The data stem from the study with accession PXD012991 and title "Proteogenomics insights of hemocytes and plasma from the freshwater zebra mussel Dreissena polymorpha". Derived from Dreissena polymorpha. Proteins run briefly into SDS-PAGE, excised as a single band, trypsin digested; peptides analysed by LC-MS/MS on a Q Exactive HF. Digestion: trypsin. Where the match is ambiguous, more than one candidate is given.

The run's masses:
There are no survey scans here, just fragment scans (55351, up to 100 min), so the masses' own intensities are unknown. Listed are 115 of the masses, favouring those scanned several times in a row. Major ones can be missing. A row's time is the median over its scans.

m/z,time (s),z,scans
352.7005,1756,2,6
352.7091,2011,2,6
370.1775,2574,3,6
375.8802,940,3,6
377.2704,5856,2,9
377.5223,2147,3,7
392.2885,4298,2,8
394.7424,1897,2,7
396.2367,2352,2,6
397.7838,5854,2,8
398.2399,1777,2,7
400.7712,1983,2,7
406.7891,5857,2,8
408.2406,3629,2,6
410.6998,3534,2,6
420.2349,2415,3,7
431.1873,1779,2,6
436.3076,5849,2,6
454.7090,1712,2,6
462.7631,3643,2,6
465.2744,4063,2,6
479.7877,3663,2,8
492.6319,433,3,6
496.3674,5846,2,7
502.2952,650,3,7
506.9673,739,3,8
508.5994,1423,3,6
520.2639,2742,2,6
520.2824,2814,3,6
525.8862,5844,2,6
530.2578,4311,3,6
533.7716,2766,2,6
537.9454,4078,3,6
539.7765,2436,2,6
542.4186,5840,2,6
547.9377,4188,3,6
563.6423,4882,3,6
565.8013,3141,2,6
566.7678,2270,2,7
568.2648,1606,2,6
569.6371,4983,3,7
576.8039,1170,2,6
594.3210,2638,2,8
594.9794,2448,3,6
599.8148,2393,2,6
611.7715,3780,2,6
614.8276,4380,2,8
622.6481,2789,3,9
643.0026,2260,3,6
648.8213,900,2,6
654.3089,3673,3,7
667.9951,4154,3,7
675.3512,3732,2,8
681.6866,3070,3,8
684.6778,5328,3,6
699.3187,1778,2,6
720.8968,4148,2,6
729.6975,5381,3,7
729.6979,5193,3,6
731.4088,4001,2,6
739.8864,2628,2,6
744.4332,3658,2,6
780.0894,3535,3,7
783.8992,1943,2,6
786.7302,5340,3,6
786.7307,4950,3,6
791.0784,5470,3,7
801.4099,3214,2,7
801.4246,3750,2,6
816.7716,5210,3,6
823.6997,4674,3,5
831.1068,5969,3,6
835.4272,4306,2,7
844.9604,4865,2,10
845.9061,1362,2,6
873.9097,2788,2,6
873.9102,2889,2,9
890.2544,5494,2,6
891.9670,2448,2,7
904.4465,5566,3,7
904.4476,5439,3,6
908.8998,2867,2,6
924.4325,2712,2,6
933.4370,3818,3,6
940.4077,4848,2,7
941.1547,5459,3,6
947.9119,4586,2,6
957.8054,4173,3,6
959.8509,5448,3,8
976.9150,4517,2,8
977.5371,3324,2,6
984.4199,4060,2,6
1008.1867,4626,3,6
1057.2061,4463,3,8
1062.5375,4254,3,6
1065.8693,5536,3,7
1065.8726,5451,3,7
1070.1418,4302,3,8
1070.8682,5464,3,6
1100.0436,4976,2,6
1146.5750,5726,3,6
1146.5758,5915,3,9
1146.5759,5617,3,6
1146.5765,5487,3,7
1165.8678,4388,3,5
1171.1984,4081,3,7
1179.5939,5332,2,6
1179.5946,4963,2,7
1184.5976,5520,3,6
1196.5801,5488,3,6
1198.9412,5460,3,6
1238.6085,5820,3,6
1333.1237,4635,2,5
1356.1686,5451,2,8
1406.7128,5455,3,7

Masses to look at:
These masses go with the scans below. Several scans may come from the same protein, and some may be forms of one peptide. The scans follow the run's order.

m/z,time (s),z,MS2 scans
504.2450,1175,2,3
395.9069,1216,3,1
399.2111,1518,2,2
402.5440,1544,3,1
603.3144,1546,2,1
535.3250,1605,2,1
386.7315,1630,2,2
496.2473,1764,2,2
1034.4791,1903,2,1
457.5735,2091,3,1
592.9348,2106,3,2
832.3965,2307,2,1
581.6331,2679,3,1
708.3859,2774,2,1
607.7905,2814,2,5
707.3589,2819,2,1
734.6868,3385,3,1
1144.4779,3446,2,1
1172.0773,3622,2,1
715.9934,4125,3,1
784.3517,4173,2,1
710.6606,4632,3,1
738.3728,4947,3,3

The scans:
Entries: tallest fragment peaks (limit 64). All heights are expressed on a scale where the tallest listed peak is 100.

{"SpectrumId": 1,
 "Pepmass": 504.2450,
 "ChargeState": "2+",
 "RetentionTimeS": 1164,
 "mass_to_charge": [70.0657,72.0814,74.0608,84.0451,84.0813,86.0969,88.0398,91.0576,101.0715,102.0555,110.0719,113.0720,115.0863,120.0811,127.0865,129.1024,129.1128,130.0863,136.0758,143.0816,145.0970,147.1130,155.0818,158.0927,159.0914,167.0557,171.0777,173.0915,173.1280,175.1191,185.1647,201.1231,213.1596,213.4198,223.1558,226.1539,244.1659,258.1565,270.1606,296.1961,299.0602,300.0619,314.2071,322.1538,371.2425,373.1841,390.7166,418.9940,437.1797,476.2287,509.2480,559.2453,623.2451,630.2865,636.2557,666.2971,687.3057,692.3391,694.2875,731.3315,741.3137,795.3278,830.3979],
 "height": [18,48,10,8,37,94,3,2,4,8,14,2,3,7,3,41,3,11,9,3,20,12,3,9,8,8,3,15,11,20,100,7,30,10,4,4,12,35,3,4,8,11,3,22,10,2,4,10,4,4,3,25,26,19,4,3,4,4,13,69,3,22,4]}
Top candidate: LVTAGEDM[+15.9949]R
Certainty: 99%
From: Actin-interacting protein 1 (DPMN_067176, A0A9D4BL51)
Fragment assignments:
185.16,a2
86.10,immonium L/I
731.33,y7-CH4SO
72.08,immonium V
258.16,y2-CH4SO
213.16,b2
623.25,y5
559.25,y5-CH4SO
322.15,y2
795.33,y7
145.10,internal TA-CO
175.12,y1
630.29,y6-CH4SO
173.09,internal TA
694.29,y6
173.13,internal VT-CO
74.06,immonium T
158.09,y1-NH3
84.05,immonium E-H2O
102.06,immonium E
201.12,internal VT
830.40,y8-CH4SO
296.20,b3-H2O
437.18,y3
129.11,immonium R
314.21,b3
155.08,internal TA-H2O
88.04,immonium D
373.18,y3-CH4SO

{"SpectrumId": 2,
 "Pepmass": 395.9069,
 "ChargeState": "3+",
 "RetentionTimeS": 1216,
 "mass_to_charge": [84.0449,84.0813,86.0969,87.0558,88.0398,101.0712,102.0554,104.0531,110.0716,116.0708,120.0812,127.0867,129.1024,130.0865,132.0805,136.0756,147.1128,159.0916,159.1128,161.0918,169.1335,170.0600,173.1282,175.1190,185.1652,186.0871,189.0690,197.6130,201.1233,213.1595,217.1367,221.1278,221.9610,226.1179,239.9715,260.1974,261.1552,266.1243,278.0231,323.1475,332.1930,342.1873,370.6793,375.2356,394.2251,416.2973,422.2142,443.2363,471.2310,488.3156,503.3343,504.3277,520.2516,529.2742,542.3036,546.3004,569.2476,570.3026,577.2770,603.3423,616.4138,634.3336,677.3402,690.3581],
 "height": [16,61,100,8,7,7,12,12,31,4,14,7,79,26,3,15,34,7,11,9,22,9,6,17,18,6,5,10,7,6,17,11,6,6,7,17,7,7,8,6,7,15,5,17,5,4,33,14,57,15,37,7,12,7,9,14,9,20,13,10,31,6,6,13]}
Top candidate: RGQEVISLRK
Certainty: 99%
From: Importin subunit alpha (DPMN_018212, A0A9D4NGR0)
Fragment assignments:
86.10,immonium L/I
129.10,y1-H2O
84.08,immonium K-NH3
471.23,b4
503.33,y4
147.11,y1
616.41,y5
130.09,y1-NH3
570.30,b5
84.04,immonium E-H2O
342.19,b3
443.24,a4
102.06,immonium E
542.30,a5
101.07,immonium Q
416.30,y3

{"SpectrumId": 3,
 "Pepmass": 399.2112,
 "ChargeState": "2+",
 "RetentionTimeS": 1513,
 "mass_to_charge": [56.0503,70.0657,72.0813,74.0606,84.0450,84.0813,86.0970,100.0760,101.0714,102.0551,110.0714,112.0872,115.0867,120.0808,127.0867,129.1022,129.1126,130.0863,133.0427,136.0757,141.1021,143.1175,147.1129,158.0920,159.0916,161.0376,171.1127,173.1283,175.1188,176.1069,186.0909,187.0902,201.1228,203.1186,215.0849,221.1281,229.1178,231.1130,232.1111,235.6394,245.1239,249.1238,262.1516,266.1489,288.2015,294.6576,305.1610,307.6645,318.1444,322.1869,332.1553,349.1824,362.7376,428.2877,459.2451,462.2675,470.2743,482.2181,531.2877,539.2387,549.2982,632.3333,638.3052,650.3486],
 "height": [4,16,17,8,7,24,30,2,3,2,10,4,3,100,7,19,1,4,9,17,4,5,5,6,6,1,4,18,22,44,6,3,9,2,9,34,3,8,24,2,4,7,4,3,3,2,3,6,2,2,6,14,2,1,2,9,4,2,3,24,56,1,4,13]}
Top candidate: FTSLSSR
Certainty: 98%
From: Actin-interacting protein 1 (DPMN_067176, A0A9D4BL51)
Fragment assignments:
120.08,immonium F
549.30,y5
221.13,a2
86.10,immonium L/I
175.12,y1
173.13,internal SL-CO
349.18,y3
650.35,y6
201.12,internal SL
462.27,y4
74.06,immonium T
231.11,b2-H2O
249.12,b2
332.16,y3-NH3
158.09,y1-NH3
112.09,immonium R-NH3
262.15,y2
245.12,y2-NH3
531.29,y5-H2O
266.15,y5-H2O++
318.14,b3-H2O
632.33,y6-H2O
129.11,immonium R

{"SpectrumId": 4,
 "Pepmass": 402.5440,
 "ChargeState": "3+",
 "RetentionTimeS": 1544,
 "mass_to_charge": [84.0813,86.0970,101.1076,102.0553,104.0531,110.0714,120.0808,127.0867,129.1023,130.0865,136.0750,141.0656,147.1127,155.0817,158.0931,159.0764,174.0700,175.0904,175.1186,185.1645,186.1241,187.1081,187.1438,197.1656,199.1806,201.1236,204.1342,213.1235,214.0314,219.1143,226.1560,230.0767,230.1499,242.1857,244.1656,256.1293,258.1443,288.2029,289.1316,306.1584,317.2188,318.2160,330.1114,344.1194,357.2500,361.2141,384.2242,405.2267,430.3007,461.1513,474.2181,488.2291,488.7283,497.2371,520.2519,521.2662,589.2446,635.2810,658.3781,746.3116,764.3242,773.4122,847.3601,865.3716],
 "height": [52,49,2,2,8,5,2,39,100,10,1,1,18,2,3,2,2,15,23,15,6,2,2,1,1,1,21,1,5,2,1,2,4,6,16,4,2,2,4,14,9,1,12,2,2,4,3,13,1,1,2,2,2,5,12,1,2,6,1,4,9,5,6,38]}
Top candidate: VIKTEDDVMR
Certainty: 99%
From: Actin-interacting protein 1 (DPMN_067176, A0A9D4BL51)
Fragment assignments:
84.08,immonium K-NH3
86.10,immonium L/I
865.37,y7
175.12,y1
185.16,a2
306.16,y2
405.23,y3
520.25,y4
764.32,y6
104.05,immonium M
635.28,y5
847.36,y7-H2O
497.24,y8++
289.13,y2-NH3
746.31,y6-H2O
158.09,y1-NH3
488.73,y8-NH3++
488.23,y8-H2O++
102.06,immonium E
101.11,immonium K
474.22,internal KTED
461.15,internal TEDD

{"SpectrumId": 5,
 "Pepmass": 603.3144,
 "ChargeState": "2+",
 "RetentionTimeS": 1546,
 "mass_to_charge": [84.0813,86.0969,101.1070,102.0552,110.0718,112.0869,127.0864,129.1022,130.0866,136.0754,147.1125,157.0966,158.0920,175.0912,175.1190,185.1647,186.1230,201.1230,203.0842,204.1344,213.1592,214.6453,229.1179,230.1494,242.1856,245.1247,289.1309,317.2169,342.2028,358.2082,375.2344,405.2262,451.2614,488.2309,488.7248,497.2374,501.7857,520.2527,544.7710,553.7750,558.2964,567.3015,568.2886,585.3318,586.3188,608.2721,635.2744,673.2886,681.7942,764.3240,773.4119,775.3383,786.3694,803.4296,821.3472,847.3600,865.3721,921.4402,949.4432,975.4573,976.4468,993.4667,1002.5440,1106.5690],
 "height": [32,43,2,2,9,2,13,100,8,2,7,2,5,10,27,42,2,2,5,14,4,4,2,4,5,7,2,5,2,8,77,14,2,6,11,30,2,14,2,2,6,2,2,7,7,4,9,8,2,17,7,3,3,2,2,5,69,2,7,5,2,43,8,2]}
Same neutral mass as scan 4, at another charge and at about the same time. Recurring here: scan 4's y1, y3, y4, y5, y6, y7 and y8++.
Top candidate: VIKTEDDVMR
Certainty: 99%
From: Actin-interacting protein 1 (DPMN_067176, A0A9D4BL51)
Fragment assignments:
865.37,y7
86.10,immonium L/I
993.47,y8
185.16,a2
84.08,immonium K-NH3
497.24,y8++
175.12,y1
764.32,y6
405.23,y3
520.25,y4
488.72,y8-NH3++
635.27,y5
488.23,y8-H2O++
847.36,y7-H2O
975.46,y8-H2O
158.09,y1-NH3
242.19,internal IK
230.15,internal KT
213.16,b2
102.06,immonium E
553.78,y9++
976.45,y8-NH3
101.11,immonium K
289.13,y2-NH3
112.09,immonium R-NH3
544.77,y9-H2O++

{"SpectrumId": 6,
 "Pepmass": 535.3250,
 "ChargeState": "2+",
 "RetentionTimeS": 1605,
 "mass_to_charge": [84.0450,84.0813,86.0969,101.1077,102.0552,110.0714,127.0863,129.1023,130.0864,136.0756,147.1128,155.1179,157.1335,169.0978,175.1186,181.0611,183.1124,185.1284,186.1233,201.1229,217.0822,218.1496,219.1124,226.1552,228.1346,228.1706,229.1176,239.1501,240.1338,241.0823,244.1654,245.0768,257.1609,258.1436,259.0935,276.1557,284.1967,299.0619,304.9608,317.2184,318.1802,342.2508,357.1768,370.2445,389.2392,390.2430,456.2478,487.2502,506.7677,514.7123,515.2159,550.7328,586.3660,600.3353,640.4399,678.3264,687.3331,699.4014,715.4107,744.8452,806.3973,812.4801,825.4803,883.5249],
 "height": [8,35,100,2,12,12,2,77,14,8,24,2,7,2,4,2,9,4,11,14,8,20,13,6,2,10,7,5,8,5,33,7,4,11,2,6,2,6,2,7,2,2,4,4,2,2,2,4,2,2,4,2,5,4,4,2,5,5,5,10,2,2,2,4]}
Top candidate: GKAIVLGADPK isolated at M+1
Certainty: 99%
From: Actin-interacting protein 1 (DPMN_067176, A0A9D4BL51)
Fragment assignments:
86.10,immonium L/I
129.10,y1-H2O
84.08,immonium K-NH3
244.17,y2
147.11,y1
130.09,y1-NH3
186.12,b2
240.13,b3-NH3
226.16,b5-H2O++
239.15,b3-H2O
699.40,y7
257.16,b3
883.52,y9
357.18,internal LGAD
487.25,y5
370.24,b4
600.34,y6
812.48,y8
825.48,b9
101.11,immonium K
169.10,b2-NH3
342.25,a4
284.20,internal AIV

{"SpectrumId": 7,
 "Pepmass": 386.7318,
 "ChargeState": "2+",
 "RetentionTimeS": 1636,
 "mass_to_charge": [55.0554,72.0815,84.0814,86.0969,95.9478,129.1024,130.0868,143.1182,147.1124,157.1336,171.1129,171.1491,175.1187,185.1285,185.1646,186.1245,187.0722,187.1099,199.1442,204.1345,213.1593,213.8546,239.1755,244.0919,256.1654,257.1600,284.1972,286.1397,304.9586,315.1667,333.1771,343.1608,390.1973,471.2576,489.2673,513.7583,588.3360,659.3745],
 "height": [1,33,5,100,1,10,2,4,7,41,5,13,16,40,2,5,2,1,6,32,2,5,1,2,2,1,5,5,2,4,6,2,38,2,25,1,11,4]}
Top candidate: LAVVGEGK
Certainty: 99%
From: Actin-interacting protein 1 (DPMN_067176, A0A9D4BL51)
Fragment assignments:
86.10,immonium L/I
157.13,a2
185.13,b2
390.20,y4
72.08,immonium V
204.13,y2
489.27,y5
171.15,internal VV-CO
588.34,y6
129.10,y1-H2O
147.11,y1
199.14,internal VV
333.18,y3
186.12,y2-H2O
84.08,immonium K-NH3
171.11,internal AV
286.14,internal VGE
284.20,b3
315.17,y3-H2O
659.37,y7
143.12,internal AV-CO
130.09,y1-NH3
187.07,internal GE
256.17,internal VVG
343.16,internal VGEG
244.09,internal GEG
471.26,y5-H2O
187.11,y2-NH3

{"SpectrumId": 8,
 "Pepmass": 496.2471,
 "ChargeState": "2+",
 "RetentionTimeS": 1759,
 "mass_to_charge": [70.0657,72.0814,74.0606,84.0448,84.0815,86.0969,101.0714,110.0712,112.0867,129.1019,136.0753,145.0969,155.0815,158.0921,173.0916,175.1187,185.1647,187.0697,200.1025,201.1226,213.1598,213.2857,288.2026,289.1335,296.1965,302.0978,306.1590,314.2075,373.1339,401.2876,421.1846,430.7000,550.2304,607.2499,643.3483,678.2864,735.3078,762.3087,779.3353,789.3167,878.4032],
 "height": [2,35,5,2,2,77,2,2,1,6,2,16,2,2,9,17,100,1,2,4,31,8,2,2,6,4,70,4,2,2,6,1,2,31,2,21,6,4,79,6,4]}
Relative to scan 1, this peptide measures about 16.00 Da lighter. Recurring here: that scan's b2, b3 and y1. Moved by the same mass: that scan's y2 to 306.16, y3 to 421.18, y5 to 607.25, y6 to 678.29, y7 to 779.34.
Top candidate: LVTAGEDMR
Certainty: 99%
From: Actin-interacting protein 1 (DPMN_067176, A0A9D4BL51)
Fragment assignments:
185.16,a2
779.34,y7
86.10,immonium L/I
306.16,y2
72.08,immonium V
213.16,b2
607.25,y5
678.29,y6
175.12,y1
145.10,internal TA-CO
173.09,internal TA
296.20,b3-H2O
421.18,y3
74.06,immonium T
314.21,b3
878.40,y8
762.31,y7-NH3
302.10,internal GED
201.12,internal VT
289.13,y2-NH3
158.09,y1-NH3
550.23,y4
155.08,internal TA-H2O
373.13,internal AGED
84.04,immonium E-H2O
187.07,internal GE
112.09,immonium R-NH3
430.70,y8-H2O++

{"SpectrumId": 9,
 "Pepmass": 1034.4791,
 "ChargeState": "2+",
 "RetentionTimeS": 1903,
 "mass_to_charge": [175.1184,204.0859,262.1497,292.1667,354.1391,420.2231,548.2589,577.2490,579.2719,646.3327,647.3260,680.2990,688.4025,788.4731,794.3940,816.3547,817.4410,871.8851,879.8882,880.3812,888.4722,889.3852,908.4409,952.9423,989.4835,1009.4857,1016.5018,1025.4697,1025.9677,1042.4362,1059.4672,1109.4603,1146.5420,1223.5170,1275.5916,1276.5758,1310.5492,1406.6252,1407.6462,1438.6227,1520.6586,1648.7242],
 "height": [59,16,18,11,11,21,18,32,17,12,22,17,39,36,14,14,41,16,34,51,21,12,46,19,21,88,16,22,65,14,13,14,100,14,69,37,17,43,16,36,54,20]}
Top candidate: YKQQNMEHTNFVNC[+57.0215]VR
Certainty: 99%
From: Actin-interacting protein 1 (DPMN_067176, A0A9D4BL51)
Fragment assignments:
1146.54,y9
1009.49,y8
1275.59,y10
1025.97,precursor-NH3++
175.12,y1
1520.66,y12
880.38,y14-NH3++
908.44,y7
1406.63,y11
879.89,y14-H2O++
1025.47,precursor-H2O++
647.33,y5
420.22,b3
1648.72,y13
952.94,y15++
548.26,y4
1042.44,b8-NH3
794.39,y6
816.35,y13-NH3++
1059.47,b8
292.17,b2

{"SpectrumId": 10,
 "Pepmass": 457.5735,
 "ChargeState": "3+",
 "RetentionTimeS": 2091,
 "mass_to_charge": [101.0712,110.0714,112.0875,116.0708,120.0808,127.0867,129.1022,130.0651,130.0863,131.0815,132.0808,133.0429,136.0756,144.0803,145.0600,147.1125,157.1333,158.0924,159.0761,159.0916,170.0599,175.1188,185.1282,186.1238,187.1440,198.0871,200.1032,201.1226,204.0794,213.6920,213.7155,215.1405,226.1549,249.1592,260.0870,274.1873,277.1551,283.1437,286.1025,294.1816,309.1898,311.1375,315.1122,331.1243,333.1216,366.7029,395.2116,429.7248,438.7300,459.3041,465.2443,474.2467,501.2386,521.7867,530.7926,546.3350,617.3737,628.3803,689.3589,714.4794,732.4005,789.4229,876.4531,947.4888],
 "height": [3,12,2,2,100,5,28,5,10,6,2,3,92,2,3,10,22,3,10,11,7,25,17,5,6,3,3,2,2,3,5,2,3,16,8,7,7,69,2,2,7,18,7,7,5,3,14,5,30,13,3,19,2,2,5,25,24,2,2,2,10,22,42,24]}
Top candidate: FYIASGDASGKVR
Certainty: 99%
From: Actin-interacting protein 1 (DPMN_067176, A0A9D4BL51)
Fragment assignments:
120.08,immonium F
136.08,immonium Y
283.14,a2
876.45,y9
438.73,y9++
546.34,y5
175.12,y1
617.37,y6
947.49,y10
789.42,y8
157.13,internal IA-CO
474.25,y10++
311.14,b2
185.13,internal IA
249.16,internal YI-CO
395.21,y8++
459.30,y4
732.40,y7
159.08,internal AS
260.09,internal SGD
309.19,y6++
331.12,internal ASGD
277.16,internal YI
274.19,y2
131.08,internal AS-CO
186.12,internal GK
429.72,y9-H2O++
530.79,y11++
465.24,y10-H2O++
366.70,y7++
158.09,y1-NH3
145.06,internal SG
521.79,y11-H2O++
112.09,immonium R-NH3

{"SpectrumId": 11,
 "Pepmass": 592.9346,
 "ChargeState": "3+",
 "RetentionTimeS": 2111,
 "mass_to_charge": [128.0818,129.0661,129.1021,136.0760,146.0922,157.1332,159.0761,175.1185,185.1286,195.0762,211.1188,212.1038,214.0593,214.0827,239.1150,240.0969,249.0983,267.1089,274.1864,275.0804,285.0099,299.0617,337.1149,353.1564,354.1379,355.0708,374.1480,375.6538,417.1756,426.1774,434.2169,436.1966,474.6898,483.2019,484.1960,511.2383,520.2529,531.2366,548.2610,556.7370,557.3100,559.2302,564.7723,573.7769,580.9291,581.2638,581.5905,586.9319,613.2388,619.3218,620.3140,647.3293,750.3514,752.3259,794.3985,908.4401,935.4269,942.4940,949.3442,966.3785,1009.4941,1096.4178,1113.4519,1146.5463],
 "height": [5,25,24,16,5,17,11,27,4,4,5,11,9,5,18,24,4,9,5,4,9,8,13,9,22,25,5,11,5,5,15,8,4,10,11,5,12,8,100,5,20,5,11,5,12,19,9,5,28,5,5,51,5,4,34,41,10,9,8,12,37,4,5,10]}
Relative to scan 9, this peptide measures about 291.16 Da lighter. Recurring here: that scan's y1, y4, y5, y6, y7, y8 and y9.
Top candidate: QQNMEHTNFVNC[+57.0215]VR
Certainty: 99%
From: Actin-interacting protein 1 (DPMN_067176, A0A9D4BL51)
Fragment assignments:
548.26,y4
647.33,y5
908.44,y7
1009.49,y8
794.40,y6
613.24,b5-H2O
175.12,y1
240.10,b2-NH3
354.14,b3-NH3
239.12,b2-H2O
434.22,y3
966.38,b8-NH3
564.77,y9-H2O++
484.20,b4-H2O
375.65,b6-H2O++
1146.55,y9
483.20,b8-H2O++
267.11,internal EH
353.16,b3-H2O
531.24,y4-NH3
274.19,y2
586.93,precursor-H2O+++
556.74,b9-H2O++
573.78,y9++
374.15,internal QNM
426.18,b7-H2O++
275.08,internal NC[+57.0215]
249.10,internal EH-H2O
752.33,y12-NH3++

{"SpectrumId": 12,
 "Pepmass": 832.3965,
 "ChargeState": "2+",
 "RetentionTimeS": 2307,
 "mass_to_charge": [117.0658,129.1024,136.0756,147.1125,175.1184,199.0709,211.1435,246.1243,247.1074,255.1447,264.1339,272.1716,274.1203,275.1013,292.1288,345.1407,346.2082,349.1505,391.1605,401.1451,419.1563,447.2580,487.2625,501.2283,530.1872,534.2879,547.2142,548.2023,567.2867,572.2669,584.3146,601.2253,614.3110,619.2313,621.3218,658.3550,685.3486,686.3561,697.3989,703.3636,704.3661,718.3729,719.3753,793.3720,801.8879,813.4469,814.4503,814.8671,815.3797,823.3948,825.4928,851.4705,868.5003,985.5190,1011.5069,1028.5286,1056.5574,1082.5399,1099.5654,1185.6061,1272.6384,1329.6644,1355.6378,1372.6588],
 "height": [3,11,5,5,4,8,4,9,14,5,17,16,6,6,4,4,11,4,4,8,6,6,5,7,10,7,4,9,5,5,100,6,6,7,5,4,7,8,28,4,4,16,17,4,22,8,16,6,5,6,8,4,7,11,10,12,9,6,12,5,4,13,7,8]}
Top candidate: QYGSEAC[+57.0215]K[+43.0058]LPSQPR
Certainty: 90%
From: Actin-interacting protein 1 (DPMN_067176, A0A9D4BL51)
Fragment assignments:
584.31,y5
697.40,y6
264.13,a2
272.17,y2
1099.57,y9
1028.53,y8
1011.51,y8-NH3
548.20,b5-NH3
1372.66,y12
868.50,y7
1355.64,y12-NH3
619.23,b6-NH3
823.39,precursor-H2O++
274.12,b2-H2O
1082.54,y9-NH3
275.10,b2-NH3
419.16,b4-NH3
567.29,y5-NH3
255.14,y2-NH3
136.08,immonium Y
487.26,y4
175.12,y1
211.14,internal LP
349.15,b3
547.21,b5-H2O
292.13,b2
851.47,y7-NH3
345.14,internal GSEA

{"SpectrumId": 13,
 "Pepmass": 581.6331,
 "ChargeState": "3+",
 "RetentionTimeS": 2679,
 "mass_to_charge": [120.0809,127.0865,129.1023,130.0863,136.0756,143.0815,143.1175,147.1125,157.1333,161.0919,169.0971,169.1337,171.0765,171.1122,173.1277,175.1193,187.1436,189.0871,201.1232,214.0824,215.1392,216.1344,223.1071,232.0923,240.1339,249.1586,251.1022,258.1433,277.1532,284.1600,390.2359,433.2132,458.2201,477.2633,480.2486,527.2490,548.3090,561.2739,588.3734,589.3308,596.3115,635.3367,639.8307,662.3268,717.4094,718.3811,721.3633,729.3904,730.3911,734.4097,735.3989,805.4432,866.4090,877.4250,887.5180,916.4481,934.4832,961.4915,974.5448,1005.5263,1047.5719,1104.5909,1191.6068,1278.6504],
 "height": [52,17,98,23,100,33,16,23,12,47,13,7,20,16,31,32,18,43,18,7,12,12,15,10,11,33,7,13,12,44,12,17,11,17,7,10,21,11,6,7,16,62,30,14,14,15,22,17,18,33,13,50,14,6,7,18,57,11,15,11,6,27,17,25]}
Top candidate: STIYSSGLEAVSASKDK
Certainty: 99%
From: Actin-interacting protein 1 (DPMN_067176, A0A9D4BL51)
Fragment assignments:
136.08,immonium Y
129.10,y1-H2O
635.34,y6
934.48,y9
805.44,y8
161.09,a2
284.16,b3-H2O
189.09,b2
734.41,y7
249.16,internal IY-CO
639.83,y13++
1104.59,y11
1278.65,y13
147.11,y1
130.09,y1-NH3
721.36,y14++
548.31,y5
171.08,b2-H2O
187.14,internal TI-CO
477.26,y4
1191.61,y12
143.12,internal GL-CO
171.11,internal GL
596.31,y12++
223.11,internal YS-CO
258.14,internal SGL
216.13,internal SK
215.14,internal TI
390.24,y3
277.15,internal IY
240.13,internal SGL-H2O
232.09,internal SSG
214.08,internal SSG-H2O
251.10,internal YS
1047.57,y10

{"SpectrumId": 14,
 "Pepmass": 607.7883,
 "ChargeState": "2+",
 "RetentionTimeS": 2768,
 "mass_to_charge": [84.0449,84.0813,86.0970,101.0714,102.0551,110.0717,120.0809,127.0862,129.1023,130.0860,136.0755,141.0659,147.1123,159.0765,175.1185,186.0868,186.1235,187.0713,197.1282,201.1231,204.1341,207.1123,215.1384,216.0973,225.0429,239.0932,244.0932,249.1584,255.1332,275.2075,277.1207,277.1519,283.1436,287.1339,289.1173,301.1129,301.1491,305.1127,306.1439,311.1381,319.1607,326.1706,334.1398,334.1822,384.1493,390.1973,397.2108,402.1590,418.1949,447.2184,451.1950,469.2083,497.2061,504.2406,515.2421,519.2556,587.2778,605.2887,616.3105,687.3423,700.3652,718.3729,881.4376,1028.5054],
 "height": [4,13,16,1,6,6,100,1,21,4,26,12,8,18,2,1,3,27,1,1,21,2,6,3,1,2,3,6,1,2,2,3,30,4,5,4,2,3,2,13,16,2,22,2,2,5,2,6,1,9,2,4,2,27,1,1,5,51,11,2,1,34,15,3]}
Top candidate: GEFYITGGADGK
Certainty: 99%
From: Actin-interacting protein 1 (DPMN_067176, A0A9D4BL51)
Fragment assignments:
120.08,immonium F
605.29,y7
718.37,y8
283.14,internal FY-CO
187.07,b2
504.24,y6
136.08,immonium Y
334.14,b3
204.13,y2
129.10,y1-H2O
159.08,a2
86.10,immonium L/I
319.16,y3
881.44,y9
311.14,internal FY
84.08,immonium K-NH3
447.22,y5
147.11,y1
215.14,internal IT
102.06,immonium E
587.28,y7-H2O
390.20,y4
130.09,y1-NH3
301.11,internal GGAD
84.04,immonium E-H2O
469.21,a4
287.13,internal TGGA
1028.51,y10
186.12,y2-H2O
216.10,internal TGG
244.09,internal GAD
277.12,internal EF
301.15,y3-H2O
497.21,b4
306.14,a3
197.13,internal IT-H2O
700.37,y8-H2O
186.09,internal GGA

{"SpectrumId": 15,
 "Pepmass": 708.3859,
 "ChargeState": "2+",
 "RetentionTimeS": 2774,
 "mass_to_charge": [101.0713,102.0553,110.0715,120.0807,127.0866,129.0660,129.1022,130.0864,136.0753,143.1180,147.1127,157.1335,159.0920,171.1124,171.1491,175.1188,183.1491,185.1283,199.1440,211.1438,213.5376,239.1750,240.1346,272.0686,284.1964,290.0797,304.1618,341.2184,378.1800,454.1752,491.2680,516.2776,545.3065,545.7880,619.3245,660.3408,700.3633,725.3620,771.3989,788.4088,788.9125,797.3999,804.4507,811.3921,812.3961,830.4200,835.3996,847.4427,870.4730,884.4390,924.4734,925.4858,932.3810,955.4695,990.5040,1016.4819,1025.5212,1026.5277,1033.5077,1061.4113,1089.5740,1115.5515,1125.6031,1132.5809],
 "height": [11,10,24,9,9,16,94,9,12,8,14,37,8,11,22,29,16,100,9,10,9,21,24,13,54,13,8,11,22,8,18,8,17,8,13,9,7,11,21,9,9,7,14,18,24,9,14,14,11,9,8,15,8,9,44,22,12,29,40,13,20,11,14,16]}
Against scan 7, the neutral mass is about 643.31 Da heavier. The peaks in common include that scan's b2, b3 and y1. Shifted by that mass: scan 7's y2 to 847.44 (y7 here), y4 to 1033.51 (y9 here), y5 to 1132.58 (y10 here).
Top candidate: LAVVGEGK[+43.0058]QLC[+57.0215]AK
Certainty: 90%
From: Actin-interacting protein 1 (DPMN_067176, A0A9D4BL51)
Fragment assignments:
185.13,b2
129.10,y1-H2O
284.20,b3
1033.51,y9
157.13,a2
378.18,y3
1016.48,y9-NH3
491.27,y4
1132.58,y10
847.44,y7
147.11,y1
619.32,y5
101.07,immonium Q
1115.55,y10-NH3
102.06,immonium E
830.42,y7-NH3
130.09,y1-NH3

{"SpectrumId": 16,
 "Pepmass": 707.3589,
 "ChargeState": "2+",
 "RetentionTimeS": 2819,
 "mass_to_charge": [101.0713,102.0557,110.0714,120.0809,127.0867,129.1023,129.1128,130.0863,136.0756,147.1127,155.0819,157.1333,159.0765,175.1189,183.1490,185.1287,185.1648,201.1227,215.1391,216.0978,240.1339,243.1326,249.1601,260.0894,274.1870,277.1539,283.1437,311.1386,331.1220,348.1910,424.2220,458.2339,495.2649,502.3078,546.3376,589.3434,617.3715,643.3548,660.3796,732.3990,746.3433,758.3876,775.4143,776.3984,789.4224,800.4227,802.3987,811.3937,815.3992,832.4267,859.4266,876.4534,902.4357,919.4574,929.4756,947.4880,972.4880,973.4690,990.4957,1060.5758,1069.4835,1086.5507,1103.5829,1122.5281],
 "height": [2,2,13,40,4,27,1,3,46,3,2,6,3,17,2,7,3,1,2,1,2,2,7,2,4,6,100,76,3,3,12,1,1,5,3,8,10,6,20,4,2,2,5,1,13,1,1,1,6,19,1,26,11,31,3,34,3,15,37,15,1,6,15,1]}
Compared with scan 10, this peptide measures about 43.00 Da heavier. The peaks in common include that scan's b2, y1 and y2. Moved by the same mass: scan 10's y4 to 502.31, y5 to 589.34, y6 to 660.38, y7 to 775.41, y8 to 832.43.
Top candidate: FYIASGDASGK[+43.0058]VR
Certainty: 90%
From: Actin-interacting protein 1 (DPMN_067176, A0A9D4BL51)
Fragment assignments:
283.14,a2
311.14,b2
136.08,immonium Y
120.08,immonium F
990.50,y10
919.46,y9
660.38,y6
832.43,y8
175.12,y1
973.47,y10-NH3
1103.58,y11
424.22,b3
902.44,y9-NH3
589.34,y5
249.16,internal YI-CO
185.13,internal IA
157.13,internal IA-CO
277.15,internal YI
815.40,y8-NH3
1086.55,y11-NH3
643.35,y6-NH3
502.31,y4
775.41,y7
274.19,y2
972.49,y10-H2O
348.19,internal YIA
159.08,internal AS
331.12,internal ASGD
260.09,internal SGD
758.39,y7-NH3
216.10,internal ASG
1122.53,b11-H2O
129.11,immonium R
495.26,b4

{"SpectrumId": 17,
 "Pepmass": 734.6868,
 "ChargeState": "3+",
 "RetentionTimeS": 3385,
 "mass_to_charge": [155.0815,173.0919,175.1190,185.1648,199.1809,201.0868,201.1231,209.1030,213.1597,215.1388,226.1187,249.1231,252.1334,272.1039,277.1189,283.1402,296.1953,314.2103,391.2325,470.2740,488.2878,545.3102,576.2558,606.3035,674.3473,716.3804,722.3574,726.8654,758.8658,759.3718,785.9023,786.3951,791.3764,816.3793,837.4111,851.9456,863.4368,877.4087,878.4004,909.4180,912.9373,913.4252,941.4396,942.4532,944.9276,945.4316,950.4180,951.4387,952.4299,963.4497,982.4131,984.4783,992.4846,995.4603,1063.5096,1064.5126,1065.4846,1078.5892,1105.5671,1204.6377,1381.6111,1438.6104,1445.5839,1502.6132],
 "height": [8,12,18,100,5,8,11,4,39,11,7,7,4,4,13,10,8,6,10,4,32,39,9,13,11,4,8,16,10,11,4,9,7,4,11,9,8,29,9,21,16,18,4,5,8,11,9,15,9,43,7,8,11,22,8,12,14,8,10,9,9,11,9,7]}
Top candidate: LVTAGEDM[+15.9949]RTQFYEGPPFK
Certainty: 99%
From: Actin-interacting protein 1 (DPMN_067176, A0A9D4BL51)
Fragment assignments:
185.16,a2
963.45,y17-CH4SO++
545.31,y5
213.16,b2
488.29,y4
877.41,y15-CH4SO++
995.46,y17++
909.42,y15++
726.87,y12-CH4SO++
837.41,y7
945.43,y16++ 13C
759.37,y12++ 13C
674.35,y6
758.87,y12++
391.23,y3
944.93,y16++
296.20,b3-H2O
984.48,y8
314.21,b3
816.38,y13++
470.27,y4-H2O
252.13,internal GPP

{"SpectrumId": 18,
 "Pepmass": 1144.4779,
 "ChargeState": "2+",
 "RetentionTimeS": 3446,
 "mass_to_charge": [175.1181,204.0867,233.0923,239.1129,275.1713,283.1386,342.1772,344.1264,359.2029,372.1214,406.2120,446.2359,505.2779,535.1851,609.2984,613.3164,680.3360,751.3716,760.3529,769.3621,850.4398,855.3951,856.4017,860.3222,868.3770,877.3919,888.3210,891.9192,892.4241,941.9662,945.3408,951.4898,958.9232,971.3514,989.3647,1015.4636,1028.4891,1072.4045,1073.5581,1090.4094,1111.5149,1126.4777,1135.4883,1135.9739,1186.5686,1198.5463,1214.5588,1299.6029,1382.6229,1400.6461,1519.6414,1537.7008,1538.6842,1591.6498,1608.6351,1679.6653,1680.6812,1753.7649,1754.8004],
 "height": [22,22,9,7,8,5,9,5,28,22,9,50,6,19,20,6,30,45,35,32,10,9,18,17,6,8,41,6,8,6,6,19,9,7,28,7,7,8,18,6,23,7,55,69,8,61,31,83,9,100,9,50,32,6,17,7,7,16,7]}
Top candidate: C[+39.9949]DIYSEHTTSC[+57.0215]TVAAYSPSR
Certainty: 75%
From: Actin-interacting protein 1 (DPMN_067176, A0A9D4BL51), if the peptide is right
Fragment assignments:
1400.65,y13
1299.60,y12
1135.97,precursor-NH3++
1198.55,y11
1135.49,precursor-H2O++
1537.70,y14
446.24,y4
751.37,y7
888.32,b7
760.35,y14-H2O++
769.36,y14++
680.34,y6
359.20,y3
989.36,b8
1111.51,y10
372.12,b3
175.12,y1
609.30,y5
535.19,b4
951.49,y9
860.32,a7
1608.64,b14
1753.76,y16
850.44,y8
958.92,y17++
342.18,y3-NH3
1382.62,y13-H2O
877.39,y16++
1072.40,b9-H2O
1680.68,b15 13C
971.35,b8-H2O
239.11,internal HT
1015.46,y18++
1679.67,b15
868.38,y16-H2O++
1090.41,b9
344.13,a3

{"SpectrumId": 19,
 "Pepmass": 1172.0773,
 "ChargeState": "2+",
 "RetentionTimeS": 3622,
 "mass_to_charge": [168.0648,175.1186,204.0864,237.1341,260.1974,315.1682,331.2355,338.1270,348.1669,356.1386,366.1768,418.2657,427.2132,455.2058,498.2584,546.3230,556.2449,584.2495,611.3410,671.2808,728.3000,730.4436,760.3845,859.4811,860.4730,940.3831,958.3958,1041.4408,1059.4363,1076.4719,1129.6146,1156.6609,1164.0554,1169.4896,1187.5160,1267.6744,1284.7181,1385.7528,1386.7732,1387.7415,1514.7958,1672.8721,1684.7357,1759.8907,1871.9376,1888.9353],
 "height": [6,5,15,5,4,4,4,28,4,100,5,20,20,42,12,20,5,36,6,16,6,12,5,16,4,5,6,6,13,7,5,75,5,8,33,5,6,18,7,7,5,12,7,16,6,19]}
Top candidate: SMHVESGTETQPSIEAIQSAIK
Certainty: 99%
From: PPM-type phosphatase domain-containing protein (DPMN_093680, A0A9D4L4B5)
Fragment assignments:
356.14,b3
1156.66,y11
455.21,b4
584.25,b5
1187.52,b11
338.13,b3-H2O
427.21,a4
546.32,y5
418.27,y4
1888.94,y18
1385.75,y13
671.28,b6
1759.89,y17
859.48,y8
1059.44,b10
498.26,internal PSIEA
1672.87,y16
730.44,y7
1169.49,b11-H2O
1684.74,b16
728.30,b7
1041.44,b10-H2O
611.34,internal PSIEAI
1284.72,y12
958.40,b9
1871.94,y18-NH3
237.13,internal HV
940.38,b9-H2O
1267.67,y12-NH3
1514.80,y14
366.18,internal HVE
260.20,y2
331.24,y3
348.17,internal HVE-H2O

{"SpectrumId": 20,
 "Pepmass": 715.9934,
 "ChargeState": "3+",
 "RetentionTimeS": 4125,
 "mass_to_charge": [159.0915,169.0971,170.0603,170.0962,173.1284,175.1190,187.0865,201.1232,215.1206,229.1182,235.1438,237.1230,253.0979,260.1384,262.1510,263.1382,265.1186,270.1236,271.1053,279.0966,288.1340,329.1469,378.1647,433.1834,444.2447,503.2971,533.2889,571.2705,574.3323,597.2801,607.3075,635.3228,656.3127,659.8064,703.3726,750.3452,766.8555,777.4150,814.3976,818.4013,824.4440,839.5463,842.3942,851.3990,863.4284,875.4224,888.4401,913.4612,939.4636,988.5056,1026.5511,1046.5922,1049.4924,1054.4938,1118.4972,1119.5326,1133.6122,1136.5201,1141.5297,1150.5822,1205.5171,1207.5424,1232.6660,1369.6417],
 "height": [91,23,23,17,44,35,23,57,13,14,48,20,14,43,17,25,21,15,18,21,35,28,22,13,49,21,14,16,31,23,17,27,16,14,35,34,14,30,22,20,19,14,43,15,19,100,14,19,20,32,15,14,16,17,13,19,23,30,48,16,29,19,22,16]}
Top candidate: WTYVYDISDDYKQM[+15.9949]FR
Certainty: 90%
From: Actin-interacting protein 1 (DPMN_067176, A0A9D4BL51)
Fragment assignments:
159.09,immonium W
1141.53,y9-CH4SO
260.14,a2
175.12,y1
288.13,b2
1205.52,y9
597.28,y4
939.46,y7-CH4SO
824.44,y6-CH4SO
1054.49,y8-CH4SO
1369.64,y11-CH4SO
270.12,b2-H2O
888.44,y6
659.81,y10++
1118.50,y8
433.18,b3-H2O
Probably mixed in: VNDVEIKDIMIGDEASQLR, 3+, precursor 715.70. Ions: b3 329.15, y4 503.30, y5 574.33, y6 703.37, y7 818.40, y8 875.42, b8 913.46, y9 988.51, b9 1026.55

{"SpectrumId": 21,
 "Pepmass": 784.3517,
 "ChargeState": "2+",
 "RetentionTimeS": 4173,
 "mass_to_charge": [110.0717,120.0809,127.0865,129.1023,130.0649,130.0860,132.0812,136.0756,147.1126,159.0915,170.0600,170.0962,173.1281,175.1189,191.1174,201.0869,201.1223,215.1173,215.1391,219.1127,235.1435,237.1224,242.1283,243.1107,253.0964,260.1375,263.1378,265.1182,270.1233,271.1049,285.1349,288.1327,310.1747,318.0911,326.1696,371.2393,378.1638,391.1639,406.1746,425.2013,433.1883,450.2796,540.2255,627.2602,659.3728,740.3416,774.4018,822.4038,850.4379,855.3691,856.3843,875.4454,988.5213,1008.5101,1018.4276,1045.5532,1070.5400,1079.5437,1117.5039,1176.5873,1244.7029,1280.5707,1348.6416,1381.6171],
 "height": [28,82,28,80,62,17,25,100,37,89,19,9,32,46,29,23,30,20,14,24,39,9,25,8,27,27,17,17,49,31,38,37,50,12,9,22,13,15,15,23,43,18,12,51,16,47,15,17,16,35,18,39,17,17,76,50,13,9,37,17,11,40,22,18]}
Compared with scan 20, this peptide measures about 578.27 Da lighter. The peaks in common include that scan's b2. Shifted by that mass: scan 20's y6 to 310.17 (y2 here), y8 to 540.23 (y4 here), y9 to 627.26 (y5 here).
Top candidate: WTYVYDISDDYK
Certainty: 99%
From: Actin-interacting protein 1 (DPMN_067176, A0A9D4BL51)
Fragment assignments:
136.08,immonium Y
159.09,immonium W
129.10,y1-H2O
1018.43,y8
627.26,y5
310.17,y2
270.12,b2-H2O
740.34,y6
433.19,b3-H2O
1280.57,y10
235.14,internal YV-CO
147.11,y1
288.13,b2
1117.50,y9
855.37,y7
173.13,internal IS-CO
201.12,internal IS
260.14,a2
425.20,y3
1381.62,y11
265.12,internal TY
130.09,y1-NH3
263.14,internal YV
378.16,internal VYD
540.23,y4
318.09,internal SDD
237.12,internal TY-CO

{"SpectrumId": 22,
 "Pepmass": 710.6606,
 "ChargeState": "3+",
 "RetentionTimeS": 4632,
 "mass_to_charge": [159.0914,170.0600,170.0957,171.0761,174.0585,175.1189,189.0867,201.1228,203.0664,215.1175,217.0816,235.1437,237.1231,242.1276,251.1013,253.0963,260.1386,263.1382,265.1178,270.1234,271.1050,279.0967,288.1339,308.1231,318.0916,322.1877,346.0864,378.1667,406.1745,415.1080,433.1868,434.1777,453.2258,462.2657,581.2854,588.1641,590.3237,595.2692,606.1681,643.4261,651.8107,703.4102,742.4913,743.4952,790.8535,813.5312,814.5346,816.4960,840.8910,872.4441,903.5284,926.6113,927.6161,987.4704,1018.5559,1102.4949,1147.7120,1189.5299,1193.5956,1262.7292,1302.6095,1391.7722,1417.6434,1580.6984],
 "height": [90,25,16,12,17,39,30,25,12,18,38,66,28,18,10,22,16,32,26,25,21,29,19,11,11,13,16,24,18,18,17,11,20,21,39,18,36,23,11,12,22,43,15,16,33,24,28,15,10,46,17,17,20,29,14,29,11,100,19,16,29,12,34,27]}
Against scan 20, the neutral mass is about 16.00 Da lighter. Shared peaks include that scan's b2 and y1. Shifted by that mass, divided by the ion's charge: scan 20's y4 to 581.29, y6 to 872.44, y8 to 1102.49, y9 to 1189.53, y10++ to 651.81.
Top candidate: WTYVYDISDDYKQMFR
Certainty: 99%
From: Actin-interacting protein 1 (DPMN_067176, A0A9D4BL51)
Fragment assignments:
1189.53,y9
159.09,immonium W
235.14,internal YV-CO
872.44,y6
175.12,y1
581.29,y4
1417.64,y11
790.85,y12++
263.14,internal YV
987.47,y7
1102.49,y8
1302.61,y10
279.10,internal YD
237.12,internal TY-CO
1580.70,y12
265.12,internal TY
201.12,internal IS
270.12,b2-H2O
378.17,internal VYD
595.27,y9++
651.81,y10++
453.23,y3
288.13,b2
433.19,b3-H2O
260.14,a2
322.19,y2
203.07,internal SD
318.09,internal SDD
251.10,internal YD-CO

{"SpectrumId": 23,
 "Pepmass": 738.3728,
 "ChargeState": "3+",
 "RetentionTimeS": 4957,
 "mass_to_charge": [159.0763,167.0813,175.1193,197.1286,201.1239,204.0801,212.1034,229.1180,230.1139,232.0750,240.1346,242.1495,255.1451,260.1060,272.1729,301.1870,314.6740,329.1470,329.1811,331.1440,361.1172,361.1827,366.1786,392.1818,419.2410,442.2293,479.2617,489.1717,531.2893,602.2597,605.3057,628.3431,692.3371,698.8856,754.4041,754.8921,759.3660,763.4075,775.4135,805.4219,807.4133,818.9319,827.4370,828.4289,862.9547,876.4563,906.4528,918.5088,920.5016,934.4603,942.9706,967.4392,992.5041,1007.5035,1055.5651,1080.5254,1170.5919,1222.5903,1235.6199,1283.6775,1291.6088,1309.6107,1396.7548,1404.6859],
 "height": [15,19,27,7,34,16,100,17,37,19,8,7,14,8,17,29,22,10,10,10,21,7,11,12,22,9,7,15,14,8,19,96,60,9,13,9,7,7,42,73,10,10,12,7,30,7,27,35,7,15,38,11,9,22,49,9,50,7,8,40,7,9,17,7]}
Top candidate: ASAVC[+57.0215]AEQLLDHIISGEFPR
Certainty: 99%
From: PPM-type phosphatase domain-containing protein (DPMN_093680, A0A9D4L4B5)
Fragment assignments:
212.10,b3-H2O
805.42,y7
692.34,y6
1170.59,y10
1055.57,y9
1283.68,y11
942.97,y16++
230.11,b3
918.51,y8
201.12,internal IS
862.95,y15++
301.19,a4
175.12,y1
419.24,y3
361.12,internal C[+57.0215]AE
232.08,internal C[+57.0215]A
605.31,y5
1396.75,y12
229.12,internal LD
272.17,y2
204.08,internal C[+57.0215]A-CO
159.08,b2
934.46,y16-NH3++
255.15,y2-NH3
754.40,y13-NH3++
827.44,y14++
366.18,internal LDH
329.15,internal AEQ
329.18,b4
331.14,internal AVC[+57.0215]
992.50,y17++
442.23,internal AEQL
698.89,y12++
260.11,internal VC[+57.0215]
242.15,internal QL
479.26,internal LLDH

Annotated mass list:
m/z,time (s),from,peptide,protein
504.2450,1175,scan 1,LVTAGEDM[+15.9949]R,Actin-interacting protein 1 (A0A9D4BL51)
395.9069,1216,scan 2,RGQEVISLRK,Importin subunit alpha (A0A9D4NGR0)
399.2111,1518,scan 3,FTSLSSR,Actin-interacting protein 1 (A0A9D4BL51)
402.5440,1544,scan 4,VIKTEDDVMR,Actin-interacting protein 1 (A0A9D4BL51)
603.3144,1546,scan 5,VIKTEDDVMR,Actin-interacting protein 1 (A0A9D4BL51)
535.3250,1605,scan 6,GKAIVLGADPK isolated at M+1,Actin-interacting protein 1 (A0A9D4BL51)
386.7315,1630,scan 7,LAVVGEGK,Actin-interacting protein 1 (A0A9D4BL51)
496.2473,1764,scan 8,LVTAGEDMR,Actin-interacting protein 1 (A0A9D4BL51)
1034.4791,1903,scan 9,YKQQNMEHTNFVNC[+57.0215]VR,Actin-interacting protein 1 (A0A9D4BL51)
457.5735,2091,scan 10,FYIASGDASGKVR,Actin-interacting protein 1 (A0A9D4BL51)
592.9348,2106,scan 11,QQNMEHTNFVNC[+57.0215]VR,Actin-interacting protein 1 (A0A9D4BL51)
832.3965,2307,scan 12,QYGSEAC[+57.0215]K[+43.0058]LPSQPR,Actin-interacting protein 1 (A0A9D4BL51)
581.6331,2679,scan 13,STIYSSGLEAVSASKDK,Actin-interacting protein 1 (A0A9D4BL51)
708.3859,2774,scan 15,LAVVGEGK[+43.0058]QLC[+57.0215]AK,Actin-interacting protein 1 (A0A9D4BL51)
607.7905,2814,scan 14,GEFYITGGADGK,Actin-interacting protein 1 (A0A9D4BL51)
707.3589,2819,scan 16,FYIASGDASGK[+43.0058]VR,Actin-interacting protein 1 (A0A9D4BL51)
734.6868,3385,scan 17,LVTAGEDM[+15.9949]RTQFYEGPPFK,Actin-interacting protein 1 (A0A9D4BL51)
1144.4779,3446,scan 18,C[+39.9949]DIYSEHTTSC[+57.0215]TVAAYSPSR (uncertain),"Actin-interacting protein 1 (A0A9D4BL51), if the peptide is right"
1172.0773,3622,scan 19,SMHVESGTETQPSIEAIQSAIK,PPM-type phosphatase domain-containing protein (A0A9D4L4B5)
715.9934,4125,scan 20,WTYVYDISDDYKQM[+15.9949]FR,Actin-interacting protein 1 (A0A9D4BL51)
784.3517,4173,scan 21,WTYVYDISDDYK,Actin-interacting protein 1 (A0A9D4BL51)
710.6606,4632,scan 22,WTYVYDISDDYKQMFR,Actin-interacting protein 1 (A0A9D4BL51)
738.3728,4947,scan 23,ASAVC[+57.0215]AEQLLDHIISGEFPR,PPM-type phosphatase domain-containing protein (A0A9D4L4B5)

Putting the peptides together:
- Scans 1, 3, 4, 5, 6, 7, 8, 9, 10, 11, 12, 13, 14, 15, 16, 17, 20, 21 and 22: 15 peptides of Actin-interacting protein 1 (DPMN_067176, A0A9D4BL51). These scans cover residues 19-29, 72-84, 118-130, 163-197, 202-213, 336-352, 391-411, 482-491 and 510-525 of its 607 residues. Scan 18 may belong here too.
- Scans 19 and 23: 2 peptides of PPM-type phosphatase domain-containing protein (DPMN_093680, A0A9D4L4B5). These scans cover residues 66-107 of its 394 residues.